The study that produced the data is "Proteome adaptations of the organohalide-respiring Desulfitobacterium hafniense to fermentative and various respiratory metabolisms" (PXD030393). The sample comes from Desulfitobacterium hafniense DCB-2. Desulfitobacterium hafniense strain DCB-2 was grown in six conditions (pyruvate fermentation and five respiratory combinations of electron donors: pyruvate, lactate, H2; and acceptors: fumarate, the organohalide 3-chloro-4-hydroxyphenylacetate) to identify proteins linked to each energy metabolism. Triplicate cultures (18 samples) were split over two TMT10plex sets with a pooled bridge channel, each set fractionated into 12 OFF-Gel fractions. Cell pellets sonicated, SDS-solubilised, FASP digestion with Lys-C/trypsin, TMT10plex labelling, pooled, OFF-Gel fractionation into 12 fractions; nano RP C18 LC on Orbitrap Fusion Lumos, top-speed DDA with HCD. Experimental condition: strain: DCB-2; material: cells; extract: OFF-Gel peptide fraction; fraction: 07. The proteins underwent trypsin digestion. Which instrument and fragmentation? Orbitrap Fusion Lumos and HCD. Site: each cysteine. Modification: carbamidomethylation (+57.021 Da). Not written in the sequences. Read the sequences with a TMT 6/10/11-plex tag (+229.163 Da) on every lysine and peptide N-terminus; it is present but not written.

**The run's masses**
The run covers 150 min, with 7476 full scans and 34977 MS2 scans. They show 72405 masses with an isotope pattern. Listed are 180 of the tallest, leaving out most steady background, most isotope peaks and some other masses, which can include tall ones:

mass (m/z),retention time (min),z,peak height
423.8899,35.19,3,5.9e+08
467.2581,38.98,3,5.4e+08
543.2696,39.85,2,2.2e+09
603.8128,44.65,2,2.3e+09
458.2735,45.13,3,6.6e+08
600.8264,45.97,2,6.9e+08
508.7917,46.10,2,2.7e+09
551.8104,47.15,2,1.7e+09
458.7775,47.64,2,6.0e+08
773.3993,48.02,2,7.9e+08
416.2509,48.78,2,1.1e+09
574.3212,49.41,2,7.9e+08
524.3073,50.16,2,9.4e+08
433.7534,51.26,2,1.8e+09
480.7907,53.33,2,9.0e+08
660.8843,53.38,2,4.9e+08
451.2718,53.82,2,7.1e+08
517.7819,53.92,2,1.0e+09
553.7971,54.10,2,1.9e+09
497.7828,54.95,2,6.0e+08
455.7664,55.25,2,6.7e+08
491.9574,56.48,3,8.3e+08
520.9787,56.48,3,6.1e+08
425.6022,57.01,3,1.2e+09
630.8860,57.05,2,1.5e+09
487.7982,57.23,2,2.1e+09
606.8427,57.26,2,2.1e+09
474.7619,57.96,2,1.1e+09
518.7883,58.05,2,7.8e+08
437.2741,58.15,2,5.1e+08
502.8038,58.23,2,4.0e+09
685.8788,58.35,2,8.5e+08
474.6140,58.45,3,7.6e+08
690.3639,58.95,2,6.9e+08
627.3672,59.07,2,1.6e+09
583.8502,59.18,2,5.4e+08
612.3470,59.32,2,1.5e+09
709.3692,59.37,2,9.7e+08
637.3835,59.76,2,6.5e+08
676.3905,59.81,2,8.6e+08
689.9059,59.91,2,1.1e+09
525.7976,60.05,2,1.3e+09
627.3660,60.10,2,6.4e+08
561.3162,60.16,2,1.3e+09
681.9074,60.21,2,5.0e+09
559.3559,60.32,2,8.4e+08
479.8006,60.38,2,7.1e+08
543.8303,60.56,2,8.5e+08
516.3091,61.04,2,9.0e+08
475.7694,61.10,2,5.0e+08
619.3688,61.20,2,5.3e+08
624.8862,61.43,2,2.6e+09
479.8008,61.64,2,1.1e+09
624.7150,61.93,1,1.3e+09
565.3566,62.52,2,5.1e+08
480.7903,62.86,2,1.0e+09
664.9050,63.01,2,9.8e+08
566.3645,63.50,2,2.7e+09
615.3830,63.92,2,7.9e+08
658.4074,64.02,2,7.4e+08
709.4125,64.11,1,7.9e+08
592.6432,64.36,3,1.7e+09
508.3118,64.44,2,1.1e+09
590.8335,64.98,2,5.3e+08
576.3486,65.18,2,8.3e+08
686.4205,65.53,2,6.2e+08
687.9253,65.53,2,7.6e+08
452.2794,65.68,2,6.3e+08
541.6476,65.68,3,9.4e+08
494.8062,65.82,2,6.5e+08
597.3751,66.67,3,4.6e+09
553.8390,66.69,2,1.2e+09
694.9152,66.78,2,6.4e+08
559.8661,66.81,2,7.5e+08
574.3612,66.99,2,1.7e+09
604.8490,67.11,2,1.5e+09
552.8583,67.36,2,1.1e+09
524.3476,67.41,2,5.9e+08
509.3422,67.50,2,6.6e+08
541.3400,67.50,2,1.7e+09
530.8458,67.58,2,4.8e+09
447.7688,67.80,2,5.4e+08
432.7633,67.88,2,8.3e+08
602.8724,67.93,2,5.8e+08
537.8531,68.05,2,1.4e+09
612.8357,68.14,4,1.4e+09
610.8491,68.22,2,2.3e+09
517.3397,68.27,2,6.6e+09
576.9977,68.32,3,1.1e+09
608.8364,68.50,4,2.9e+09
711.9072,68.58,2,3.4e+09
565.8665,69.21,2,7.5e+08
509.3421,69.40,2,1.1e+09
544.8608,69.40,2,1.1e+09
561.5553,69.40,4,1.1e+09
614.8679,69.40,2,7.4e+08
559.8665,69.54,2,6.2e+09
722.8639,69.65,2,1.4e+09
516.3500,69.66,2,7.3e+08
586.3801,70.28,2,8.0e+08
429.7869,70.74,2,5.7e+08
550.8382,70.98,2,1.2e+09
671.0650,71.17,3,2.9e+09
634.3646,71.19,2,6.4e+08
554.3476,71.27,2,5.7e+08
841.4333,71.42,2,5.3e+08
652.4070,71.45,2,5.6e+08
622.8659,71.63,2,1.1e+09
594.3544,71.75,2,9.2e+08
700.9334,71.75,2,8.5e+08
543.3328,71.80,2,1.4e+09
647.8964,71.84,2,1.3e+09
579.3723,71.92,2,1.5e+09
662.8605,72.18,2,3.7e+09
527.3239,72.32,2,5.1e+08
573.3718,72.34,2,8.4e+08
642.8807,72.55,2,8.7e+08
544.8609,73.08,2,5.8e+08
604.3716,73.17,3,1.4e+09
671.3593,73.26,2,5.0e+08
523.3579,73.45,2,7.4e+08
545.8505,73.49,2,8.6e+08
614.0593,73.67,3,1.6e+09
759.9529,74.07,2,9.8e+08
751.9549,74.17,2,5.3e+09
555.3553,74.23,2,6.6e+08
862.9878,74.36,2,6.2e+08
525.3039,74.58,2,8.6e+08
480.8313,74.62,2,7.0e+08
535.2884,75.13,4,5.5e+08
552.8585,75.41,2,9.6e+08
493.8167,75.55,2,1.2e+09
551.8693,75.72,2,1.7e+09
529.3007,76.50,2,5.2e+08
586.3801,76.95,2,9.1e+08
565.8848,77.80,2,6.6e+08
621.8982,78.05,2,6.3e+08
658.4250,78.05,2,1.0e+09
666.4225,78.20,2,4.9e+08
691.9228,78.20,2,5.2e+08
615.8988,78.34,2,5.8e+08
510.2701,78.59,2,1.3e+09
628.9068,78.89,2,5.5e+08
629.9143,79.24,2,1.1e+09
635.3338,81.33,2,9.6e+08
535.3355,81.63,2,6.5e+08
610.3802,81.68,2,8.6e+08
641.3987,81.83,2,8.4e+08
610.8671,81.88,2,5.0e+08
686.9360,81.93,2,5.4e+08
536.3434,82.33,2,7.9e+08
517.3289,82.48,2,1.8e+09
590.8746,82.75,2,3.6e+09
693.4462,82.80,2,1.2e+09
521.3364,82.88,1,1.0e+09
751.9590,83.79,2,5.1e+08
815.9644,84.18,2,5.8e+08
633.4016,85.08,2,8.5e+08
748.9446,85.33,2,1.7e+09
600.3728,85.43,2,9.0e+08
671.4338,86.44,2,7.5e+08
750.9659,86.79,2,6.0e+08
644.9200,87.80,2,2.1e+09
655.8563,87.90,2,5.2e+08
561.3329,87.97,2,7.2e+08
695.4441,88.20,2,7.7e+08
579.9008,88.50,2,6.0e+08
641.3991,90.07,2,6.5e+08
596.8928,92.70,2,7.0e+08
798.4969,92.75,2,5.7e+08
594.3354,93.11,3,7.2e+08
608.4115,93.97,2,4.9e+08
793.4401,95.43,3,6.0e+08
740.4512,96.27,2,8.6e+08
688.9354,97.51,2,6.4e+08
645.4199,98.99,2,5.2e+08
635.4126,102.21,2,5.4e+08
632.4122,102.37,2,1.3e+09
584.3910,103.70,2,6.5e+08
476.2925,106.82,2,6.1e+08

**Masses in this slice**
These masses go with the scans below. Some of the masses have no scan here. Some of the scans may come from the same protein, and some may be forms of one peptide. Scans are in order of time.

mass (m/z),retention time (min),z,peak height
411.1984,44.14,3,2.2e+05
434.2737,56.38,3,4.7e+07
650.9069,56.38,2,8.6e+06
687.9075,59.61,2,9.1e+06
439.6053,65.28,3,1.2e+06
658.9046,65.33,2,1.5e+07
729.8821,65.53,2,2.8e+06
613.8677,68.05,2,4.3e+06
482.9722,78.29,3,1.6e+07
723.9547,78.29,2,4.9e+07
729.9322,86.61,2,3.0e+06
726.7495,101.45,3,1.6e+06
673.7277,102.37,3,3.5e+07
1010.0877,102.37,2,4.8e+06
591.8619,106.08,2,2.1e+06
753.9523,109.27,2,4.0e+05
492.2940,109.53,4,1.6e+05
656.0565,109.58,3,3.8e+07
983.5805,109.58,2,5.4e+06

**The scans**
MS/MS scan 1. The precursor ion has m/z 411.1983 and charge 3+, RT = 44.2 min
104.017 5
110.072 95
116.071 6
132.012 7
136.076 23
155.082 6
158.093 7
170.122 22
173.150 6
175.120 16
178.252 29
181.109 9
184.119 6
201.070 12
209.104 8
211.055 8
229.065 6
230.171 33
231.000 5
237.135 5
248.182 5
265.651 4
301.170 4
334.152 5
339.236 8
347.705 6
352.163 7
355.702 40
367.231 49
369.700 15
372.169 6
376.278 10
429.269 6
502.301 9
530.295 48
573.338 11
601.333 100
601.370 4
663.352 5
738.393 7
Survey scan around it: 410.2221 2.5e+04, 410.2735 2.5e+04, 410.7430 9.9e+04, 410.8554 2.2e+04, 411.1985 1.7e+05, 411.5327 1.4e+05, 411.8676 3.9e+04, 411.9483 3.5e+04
ID: unidentified

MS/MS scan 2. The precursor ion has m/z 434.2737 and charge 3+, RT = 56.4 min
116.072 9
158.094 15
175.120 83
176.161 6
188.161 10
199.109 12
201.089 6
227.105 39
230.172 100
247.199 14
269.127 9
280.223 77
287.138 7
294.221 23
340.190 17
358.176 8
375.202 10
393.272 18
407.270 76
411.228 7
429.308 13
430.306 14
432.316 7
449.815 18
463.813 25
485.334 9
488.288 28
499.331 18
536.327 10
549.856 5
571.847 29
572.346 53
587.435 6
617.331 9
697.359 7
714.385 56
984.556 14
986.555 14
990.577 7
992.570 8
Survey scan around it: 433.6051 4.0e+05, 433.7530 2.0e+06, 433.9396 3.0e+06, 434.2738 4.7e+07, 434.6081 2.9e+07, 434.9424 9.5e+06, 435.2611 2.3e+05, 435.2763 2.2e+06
ID: KPEIAER (very high, 99%)
Source protein: ABC transporter related (Dhaf_1487, B8FP14)
Marked peaks:
158.094  y1-NH3
175.120  y1
199.109  PE-CO internal
201.089  AE internal
227.105  PE internal
230.172  cleaved tag
287.138  y2-NH3
294.221  b1^2+
340.190  PEI internal
358.176  y3-NH3
375.202  y3
407.270  b3^2+
411.228  PEIA internal
463.813  b4^2+
488.288  y4
499.331  b5^2+
587.435  b1
617.331  y5
697.359  y6-NH3
714.385  y6

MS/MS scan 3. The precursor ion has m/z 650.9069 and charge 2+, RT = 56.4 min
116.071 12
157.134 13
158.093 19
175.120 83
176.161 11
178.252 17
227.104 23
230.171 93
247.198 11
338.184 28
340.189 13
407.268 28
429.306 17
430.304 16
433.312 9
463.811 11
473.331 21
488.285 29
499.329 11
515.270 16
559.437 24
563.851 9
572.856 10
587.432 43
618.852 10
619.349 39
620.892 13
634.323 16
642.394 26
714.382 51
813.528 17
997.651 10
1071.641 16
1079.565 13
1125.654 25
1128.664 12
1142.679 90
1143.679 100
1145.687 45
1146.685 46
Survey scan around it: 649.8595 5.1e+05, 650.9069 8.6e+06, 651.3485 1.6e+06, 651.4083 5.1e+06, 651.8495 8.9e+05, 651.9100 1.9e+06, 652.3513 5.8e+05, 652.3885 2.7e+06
The same neutral mass as scan 2, at another charge and at about the same time. Shared peaks include that scan's b1, b4^2+, b5^2+, y1, y4 and y6.
ID: KPEIAER (high, 95%)
Source protein: ABC transporter related (Dhaf_1487, B8FP14)
Marked peaks:
158.093  y1-NH3
175.120  y1
230.171  cleaved tag
340.189  PEI internal
463.811  b4^2+
488.285  y4
499.329  b5^2+
559.437  a1
563.851  b6^2+
587.432  b1
642.394  prec-NH3^2+
714.382  y6
813.528  b3
997.651  b5

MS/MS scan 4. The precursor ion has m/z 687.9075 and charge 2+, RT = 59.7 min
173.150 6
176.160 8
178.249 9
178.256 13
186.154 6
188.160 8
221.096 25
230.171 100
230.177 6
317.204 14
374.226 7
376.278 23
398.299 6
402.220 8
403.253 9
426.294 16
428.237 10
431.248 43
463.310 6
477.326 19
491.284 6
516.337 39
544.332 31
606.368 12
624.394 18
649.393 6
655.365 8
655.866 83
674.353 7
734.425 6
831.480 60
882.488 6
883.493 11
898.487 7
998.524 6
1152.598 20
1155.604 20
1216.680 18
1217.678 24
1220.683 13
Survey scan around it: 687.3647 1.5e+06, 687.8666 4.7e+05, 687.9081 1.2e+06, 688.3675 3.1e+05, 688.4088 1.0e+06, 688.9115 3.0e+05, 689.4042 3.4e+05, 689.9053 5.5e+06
ID: SNLPQETK (very high, 99%)
Source protein: Uncharacterized protein (Dhaf_4665, B8FXR1)
Marked peaks:
230.171  cleaved tag
317.204  b1
376.278  y1
403.253  a2
431.248  b2
477.326  y2
516.337  a3
544.332  b3
606.368  y3
734.425  y4
831.480  y5
898.487  b6

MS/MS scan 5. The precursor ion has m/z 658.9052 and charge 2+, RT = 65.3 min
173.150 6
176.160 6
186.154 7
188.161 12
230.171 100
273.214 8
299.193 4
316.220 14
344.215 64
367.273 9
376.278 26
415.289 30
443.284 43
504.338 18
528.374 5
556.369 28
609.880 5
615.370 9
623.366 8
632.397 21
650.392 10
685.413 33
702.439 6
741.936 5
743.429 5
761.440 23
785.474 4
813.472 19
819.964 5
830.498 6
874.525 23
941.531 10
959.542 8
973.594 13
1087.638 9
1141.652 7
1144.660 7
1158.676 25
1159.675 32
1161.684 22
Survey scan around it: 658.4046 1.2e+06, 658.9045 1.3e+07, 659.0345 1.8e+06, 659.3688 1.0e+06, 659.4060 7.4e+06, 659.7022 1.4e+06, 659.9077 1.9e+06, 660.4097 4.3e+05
ID: NVLEQQK (very high, 99%)
Source protein: Efflux transporter, RND family, MFP subunit (Dhaf_4678, B8FXS4)
Marked peaks:
230.171  cleaved tag
316.220  a1
344.215  b1
376.278  y1
415.289  a2
443.284  b2
504.338  y2
528.374  a3
556.369  b3
615.370  y3-NH3
632.397  y3
650.392  prec-NH3^2+
685.413  b4
743.429  y4-H2O
761.440  y4
785.474  a5
813.472  b5
874.525  y5
941.531  b6
973.594  y6

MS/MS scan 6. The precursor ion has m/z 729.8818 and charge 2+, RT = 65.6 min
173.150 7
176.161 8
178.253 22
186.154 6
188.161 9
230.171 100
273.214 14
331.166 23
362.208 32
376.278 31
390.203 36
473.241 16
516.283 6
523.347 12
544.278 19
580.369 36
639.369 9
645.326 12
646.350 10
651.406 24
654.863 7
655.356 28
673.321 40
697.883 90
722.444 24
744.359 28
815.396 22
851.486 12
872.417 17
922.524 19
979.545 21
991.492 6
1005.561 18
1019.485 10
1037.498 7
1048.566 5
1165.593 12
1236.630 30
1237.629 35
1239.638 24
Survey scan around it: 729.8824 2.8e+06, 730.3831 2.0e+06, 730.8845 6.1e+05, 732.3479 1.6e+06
ID: CM(+15.99)AEAAGFK (very high, 99%)
Source protein: Cobalamin B12-binding domain protein (Dhaf_1835, B8FQI7)
Marked peaks:
230.171  cleaved tag
362.208  a1
376.278  y1
390.203  b1
473.241  b2-CH4SO
523.347  y2
544.278  b3-CH4SO
580.369  y3
651.406  y4
673.321  b4-CH4SO
697.883  prec-CH4SO^2+
722.444  y5
744.359  b5-CH4SO
815.396  b6-CH4SO
851.486  y6
872.417  b7-CH4SO
922.524  y7
1005.561  y8-CH4SO
1019.485  b8-CH4SO

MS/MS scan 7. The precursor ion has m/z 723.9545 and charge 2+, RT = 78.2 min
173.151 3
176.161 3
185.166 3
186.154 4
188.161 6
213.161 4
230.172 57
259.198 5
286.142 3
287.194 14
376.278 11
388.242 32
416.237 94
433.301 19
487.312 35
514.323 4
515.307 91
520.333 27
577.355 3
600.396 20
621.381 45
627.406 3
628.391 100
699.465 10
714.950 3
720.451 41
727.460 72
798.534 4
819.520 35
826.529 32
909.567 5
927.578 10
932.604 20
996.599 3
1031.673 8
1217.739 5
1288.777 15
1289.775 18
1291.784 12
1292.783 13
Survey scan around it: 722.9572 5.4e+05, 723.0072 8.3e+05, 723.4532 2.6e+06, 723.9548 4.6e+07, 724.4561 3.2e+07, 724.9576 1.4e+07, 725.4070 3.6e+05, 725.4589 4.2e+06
ID: GEVIVVTSGK (very high, 99%)
Source protein: Septum site-determining protein MinD (Dhaf_4346, B8FUT1)
Marked peaks:
185.166  VI-CO internal
213.161  VI internal
230.172  cleaved tag
259.198  a1
287.194  b1
376.278  y1
388.242  a2
416.237  b2
433.301  y2
487.312  a3
515.307  b3
520.333  y3
600.396  a4
621.381  y4
628.391  b4
699.465  a5
714.950  prec-H2O^2+
720.451  y5
727.460  b5
798.534  a6
819.520  y6
826.529  b6
909.567  b7-H2O
927.578  b7
932.604  y7
996.599  b8-H2O
1031.673  y8

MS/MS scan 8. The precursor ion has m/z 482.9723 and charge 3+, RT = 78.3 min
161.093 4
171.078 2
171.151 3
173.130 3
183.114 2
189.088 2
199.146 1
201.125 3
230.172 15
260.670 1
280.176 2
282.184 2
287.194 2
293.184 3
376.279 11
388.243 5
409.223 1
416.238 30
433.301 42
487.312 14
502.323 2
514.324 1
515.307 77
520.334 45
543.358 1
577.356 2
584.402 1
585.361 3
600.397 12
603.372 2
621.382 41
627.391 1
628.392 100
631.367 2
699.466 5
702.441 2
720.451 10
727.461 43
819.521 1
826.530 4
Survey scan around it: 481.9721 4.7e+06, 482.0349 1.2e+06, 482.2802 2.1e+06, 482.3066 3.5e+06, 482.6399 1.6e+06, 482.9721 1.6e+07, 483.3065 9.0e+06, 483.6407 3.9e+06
Same neutral mass as scan 7, in a different charge state and at about the same time. Recurring here: that scan's b5, b6, y1, y2, y3, y4, y5 and y6.
ID: GEVIVVTSGK (very high, 99%)
Source protein: Septum site-determining protein MinD (Dhaf_4346, B8FUT1)
Marked peaks:
161.093  TS-CO internal
171.078  TS-H2O internal
171.151  VV-CO internal
173.130  VT-CO internal
183.114  VT-H2O internal
189.088  TS internal
199.146  VV internal
201.125  VT internal
230.172  cleaved tag
260.670  y3^2+
287.194  b1
376.279  y1
388.243  a2
416.238  b2
433.301  y2
487.312  a3
502.323  y3-H2O
515.307  b3
520.334  y3
600.397  a4
603.372  y4-H2O
621.382  y4
628.392  b4
699.466  a5
702.441  y5-H2O
720.451  y5
727.461  b5
819.521  y6
826.530  b6

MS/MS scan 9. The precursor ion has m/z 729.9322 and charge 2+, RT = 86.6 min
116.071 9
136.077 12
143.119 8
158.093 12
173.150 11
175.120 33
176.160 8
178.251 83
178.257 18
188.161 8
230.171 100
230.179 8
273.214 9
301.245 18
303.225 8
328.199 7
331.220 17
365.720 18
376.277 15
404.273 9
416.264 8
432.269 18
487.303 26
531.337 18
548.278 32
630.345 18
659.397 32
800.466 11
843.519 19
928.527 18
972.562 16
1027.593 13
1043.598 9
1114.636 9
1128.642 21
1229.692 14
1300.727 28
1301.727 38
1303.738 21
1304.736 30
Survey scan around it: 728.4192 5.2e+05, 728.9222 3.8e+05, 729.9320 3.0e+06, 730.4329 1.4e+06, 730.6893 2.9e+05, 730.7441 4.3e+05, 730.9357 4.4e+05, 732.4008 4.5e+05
ID: TTVQALEAAGLR (very high, 99%)
Source protein: Cobalamin B12-binding domain protein (Dhaf_1835, B8FQI7)
Marked peaks:
158.093  y1-NH3
175.120  y1
230.171  cleaved tag
303.225  a1
328.199  y3-NH3
331.220  b1
404.273  a2
416.264  y4
432.269  b2
487.303  y5
531.337  b3
659.397  b4
800.466  y8
843.519  b6
928.527  y9
972.562  b7
1027.593  y10
1043.598  b8
1114.636  b9
1128.642  y11

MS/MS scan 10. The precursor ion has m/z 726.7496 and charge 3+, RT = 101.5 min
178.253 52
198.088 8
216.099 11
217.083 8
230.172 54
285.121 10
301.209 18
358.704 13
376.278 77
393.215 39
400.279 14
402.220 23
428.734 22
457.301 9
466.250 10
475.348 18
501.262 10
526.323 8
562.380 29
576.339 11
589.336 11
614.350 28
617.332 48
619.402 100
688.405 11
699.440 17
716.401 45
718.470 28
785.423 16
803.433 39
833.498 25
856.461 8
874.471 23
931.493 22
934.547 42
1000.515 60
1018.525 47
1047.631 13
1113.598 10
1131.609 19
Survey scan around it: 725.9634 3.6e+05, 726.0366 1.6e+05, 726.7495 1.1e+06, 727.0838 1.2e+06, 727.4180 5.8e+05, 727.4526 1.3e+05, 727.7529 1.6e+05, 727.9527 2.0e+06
ID: AVGCVSAGSLITDVGSVK (very high, 99%)
Source protein: Prephenate dehydrogenase (Dhaf_3393, B8FPH9)
Marked peaks:
198.088  SAG-H2O internal
216.099  SAG internal
217.083  TD internal
230.172  cleaved tag
301.209  b1
376.278  y1
400.279  b2
457.301  b3
475.348  y2
562.380  y3
589.336  a4
617.332  b4
619.402  y4
688.405  y12^2+
716.401  b5
718.470  y5
785.423  b6-H2O
803.433  b6
833.498  y6
856.461  b7-H2O
874.471  b7
931.493  b8
934.547  y7
1000.515  b9-H2O
1018.525  b9
1047.631  y8
1113.598  b10-H2O
1131.609  b10

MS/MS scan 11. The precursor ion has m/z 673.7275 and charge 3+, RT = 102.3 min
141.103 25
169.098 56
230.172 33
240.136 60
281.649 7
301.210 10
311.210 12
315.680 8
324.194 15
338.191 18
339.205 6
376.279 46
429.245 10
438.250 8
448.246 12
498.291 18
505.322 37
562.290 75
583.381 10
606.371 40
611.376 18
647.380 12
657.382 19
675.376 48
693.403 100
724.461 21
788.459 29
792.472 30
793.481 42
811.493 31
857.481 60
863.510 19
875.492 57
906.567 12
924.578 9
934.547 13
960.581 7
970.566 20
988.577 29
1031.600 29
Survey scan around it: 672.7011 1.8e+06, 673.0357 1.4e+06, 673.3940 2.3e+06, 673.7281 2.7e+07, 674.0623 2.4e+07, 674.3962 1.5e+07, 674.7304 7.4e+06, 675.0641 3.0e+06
ID: AM(+15.99)NLLSLPAAVSTEK (very high, 99%)
Source protein: PurM-like N-terminal domain-containing protein (Dhaf_3890, B8FSB8)
Marked peaks:
141.103  PA-CO internal
169.098  PA internal
230.172  cleaved tag
240.136  PAA internal
301.210  b1
339.205  PAAV internal
376.279  y1
448.246  b2
498.291  b3-CH4SO
505.322  y2
562.290  b3
606.371  y3
611.376  b4-CH4SO
647.380  a4
675.376  b4
693.403  y4
724.461  b5-CH4SO
788.459  b5
792.472  y5
811.493  b6-CH4SO
857.481  b6-H2O
863.510  y6
875.492  b6
924.578  b7-CH4SO
934.547  y7
960.581  a7
970.566  b7-H2O
988.577  b7
1031.600  y8

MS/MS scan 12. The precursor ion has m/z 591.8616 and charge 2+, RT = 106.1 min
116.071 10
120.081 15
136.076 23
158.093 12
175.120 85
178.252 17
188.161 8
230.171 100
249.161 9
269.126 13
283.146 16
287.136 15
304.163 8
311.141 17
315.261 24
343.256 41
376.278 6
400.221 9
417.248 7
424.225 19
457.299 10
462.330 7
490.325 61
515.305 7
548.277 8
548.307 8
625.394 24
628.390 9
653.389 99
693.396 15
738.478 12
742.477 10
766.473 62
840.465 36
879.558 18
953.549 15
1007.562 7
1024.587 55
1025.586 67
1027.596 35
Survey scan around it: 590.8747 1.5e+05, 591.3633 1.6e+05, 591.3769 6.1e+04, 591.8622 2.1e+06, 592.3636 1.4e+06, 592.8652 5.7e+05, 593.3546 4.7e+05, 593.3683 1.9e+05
ID: LFYIIER (very high, 99%)
Source protein: Uncharacterized protein (Dhaf_4665, B8FXR1)
Marked peaks:
120.081  Imm-F
136.076  Imm-Y
158.093  y1-NH3
175.120  y1
230.171  cleaved tag
283.146  FY-CO internal
287.136  y2-NH3
304.163  y2
311.141  FY internal
315.261  a1
343.256  b1
400.221  y3-NH3
417.248  y3
424.225  FYI internal
462.330  a2
490.325  b2
625.394  a3
653.389  b3
693.396  y5
738.478  a4
766.473  b4
840.465  y6
879.558  b5

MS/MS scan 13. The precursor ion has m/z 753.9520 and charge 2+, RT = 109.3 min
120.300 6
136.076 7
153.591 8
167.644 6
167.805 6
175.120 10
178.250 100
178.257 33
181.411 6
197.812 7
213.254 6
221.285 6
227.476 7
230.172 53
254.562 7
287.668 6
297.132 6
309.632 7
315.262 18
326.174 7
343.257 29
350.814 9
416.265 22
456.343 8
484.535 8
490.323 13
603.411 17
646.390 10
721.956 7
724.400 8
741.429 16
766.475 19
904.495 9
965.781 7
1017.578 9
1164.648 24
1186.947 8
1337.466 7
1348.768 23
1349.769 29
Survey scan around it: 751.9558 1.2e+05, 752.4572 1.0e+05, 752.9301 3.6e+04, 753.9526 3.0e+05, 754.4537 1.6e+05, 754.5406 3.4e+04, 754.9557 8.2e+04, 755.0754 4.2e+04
ID: IFIYPVEGAIR (very high, 99%)
Source protein: Nitrogen regulatory protein P-II (Dhaf_1063, B8FZP9)
Marked peaks:
136.076  Imm-Y
175.120  y1
230.172  cleaved tag
315.262  a1
326.174  PVE internal
343.257  b1
416.265  y4
490.323  b2
603.411  b3
724.400  y7-NH3
741.429  y7
766.475  b4
904.495  y8
1017.578  y9
1164.648  y10

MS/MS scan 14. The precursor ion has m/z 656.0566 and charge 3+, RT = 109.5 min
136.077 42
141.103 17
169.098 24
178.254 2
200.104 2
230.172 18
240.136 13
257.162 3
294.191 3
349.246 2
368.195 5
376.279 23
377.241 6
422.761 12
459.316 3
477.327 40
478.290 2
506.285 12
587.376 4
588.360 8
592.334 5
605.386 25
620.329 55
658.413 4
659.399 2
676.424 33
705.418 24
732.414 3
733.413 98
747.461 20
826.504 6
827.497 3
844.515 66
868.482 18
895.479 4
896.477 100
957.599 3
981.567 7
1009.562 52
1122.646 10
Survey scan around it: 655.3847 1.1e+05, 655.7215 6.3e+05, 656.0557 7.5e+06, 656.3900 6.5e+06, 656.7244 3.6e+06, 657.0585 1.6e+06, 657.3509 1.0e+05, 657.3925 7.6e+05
ID: FENLYLLPAAQTK (very high, 99%)
Source protein: Septum site-determining protein MinD (Dhaf_4346, B8FUT1)
Marked peaks:
136.077  Imm-Y
141.103  PA-CO internal
169.098  PA internal
200.104  AQ internal
230.172  cleaved tag
240.136  PAA internal
294.191  y3-H2O^2+
349.246  a1
368.195  PAAQ internal
376.279  y1
377.241  b1
422.761  y6^2+
459.316  y2-H2O
477.327  y2
478.290  a2
506.285  b2
587.376  y3-H2O
588.360  y3-NH3
592.334  a3
605.386  y3
620.329  b3
658.413  y4-H2O
659.399  y4-NH3
676.424  y4
705.418  a4
733.413  b4
747.461  y5
826.504  y6-H2O
844.515  y6
868.482  a5
896.477  b5
957.599  y7
981.567  a6
1009.562  b6
1122.646  b7

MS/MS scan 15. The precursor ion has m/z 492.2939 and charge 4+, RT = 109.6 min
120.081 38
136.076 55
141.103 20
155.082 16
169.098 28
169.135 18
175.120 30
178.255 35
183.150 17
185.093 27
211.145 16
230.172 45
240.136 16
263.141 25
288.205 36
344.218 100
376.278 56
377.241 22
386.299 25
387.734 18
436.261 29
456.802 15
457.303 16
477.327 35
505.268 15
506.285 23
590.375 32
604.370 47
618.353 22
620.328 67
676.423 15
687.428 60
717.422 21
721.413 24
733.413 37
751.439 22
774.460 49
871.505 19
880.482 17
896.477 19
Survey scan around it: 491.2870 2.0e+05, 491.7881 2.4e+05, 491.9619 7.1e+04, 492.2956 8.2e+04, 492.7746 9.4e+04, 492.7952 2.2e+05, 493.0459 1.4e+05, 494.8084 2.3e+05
Same neutral mass as scan 14, in a different charge state and at about the same time. Recurring here: that scan's b1, b2, b3, b4, b5, y1, y2 and y4.
ID: FENLYLLPAAQTK (very high, 99%)
Source protein: Septum site-determining protein MinD (Dhaf_4346, B8FUT1)
Marked peaks:
120.081  Imm-F
136.076  Imm-Y
230.172  cleaved tag
240.136  PAA internal
376.278  y1
377.241  b1
477.327  y2
506.285  b2
620.328  b3
676.423  y4
733.413  b4
896.477  b5

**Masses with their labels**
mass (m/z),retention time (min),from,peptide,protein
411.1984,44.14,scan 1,unknown,-
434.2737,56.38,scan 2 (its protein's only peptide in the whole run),KPEIAER,ABC transporter related (B8FP14) (rests on one peptide)
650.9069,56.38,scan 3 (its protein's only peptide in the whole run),KPEIAER,ABC transporter related (B8FP14) (rests on one peptide)
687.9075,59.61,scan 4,SNLPQETK,Uncharacterized protein (B8FXR1)
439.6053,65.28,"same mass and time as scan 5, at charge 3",NVLEQQK,"Efflux transporter, RND family, MFP subunit (B8FXS4)"
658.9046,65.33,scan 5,NVLEQQK,"Efflux transporter, RND family, MFP subunit (B8FXS4)"
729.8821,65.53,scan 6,CM(+15.99)AEAAGFK,Cobalamin B12-binding domain protein (B8FQI7)
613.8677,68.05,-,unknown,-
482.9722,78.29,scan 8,GEVIVVTSGK,Septum site-determining protein MinD (B8FUT1)
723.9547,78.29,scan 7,GEVIVVTSGK,Septum site-determining protein MinD (B8FUT1)
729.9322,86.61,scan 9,TTVQALEAAGLR,Cobalamin B12-binding domain protein (B8FQI7)
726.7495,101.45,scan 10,AVGCVSAGSLITDVGSVK,Prephenate dehydrogenase (B8FPH9)
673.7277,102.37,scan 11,AM(+15.99)NLLSLPAAVSTEK,PurM-like N-terminal domain-containing protein (B8FSB8)
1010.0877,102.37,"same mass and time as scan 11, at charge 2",AM(+15.99)NLLSLPAAVSTEK,PurM-like N-terminal domain-containing protein (B8FSB8)
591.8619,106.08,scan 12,LFYIIER,Uncharacterized protein (B8FXR1)
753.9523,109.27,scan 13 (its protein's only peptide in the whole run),IFIYPVEGAIR,Nitrogen regulatory protein P-II (B8FZP9) (rests on one peptide)
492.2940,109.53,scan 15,FENLYLLPAAQTK,Septum site-determining protein MinD (B8FUT1)
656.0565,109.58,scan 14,FENLYLLPAAQTK,Septum site-determining protein MinD (B8FUT1)
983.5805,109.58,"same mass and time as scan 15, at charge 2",FENLYLLPAAQTK,Septum site-determining protein MinD (B8FUT1)

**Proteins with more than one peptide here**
- Scans 4 and 12: 2 peptides of Uncharacterized protein (Dhaf_4665, B8FXR1). These scans cover residues 117-124 and 195-201 of its 233 residues.
- Scans 6 and 9: 2 peptides of Cobalamin B12-binding domain protein (Dhaf_1835, B8FQI7). These scans cover residues 112-120 and 160-171 of its 212 residues.
- Scans 7, 8, 14 and 15: 2 peptides of Septum site-determining protein MinD (Dhaf_4346, B8FUT1). These scans cover residues 2-11 and 80-92 of its 264 residues.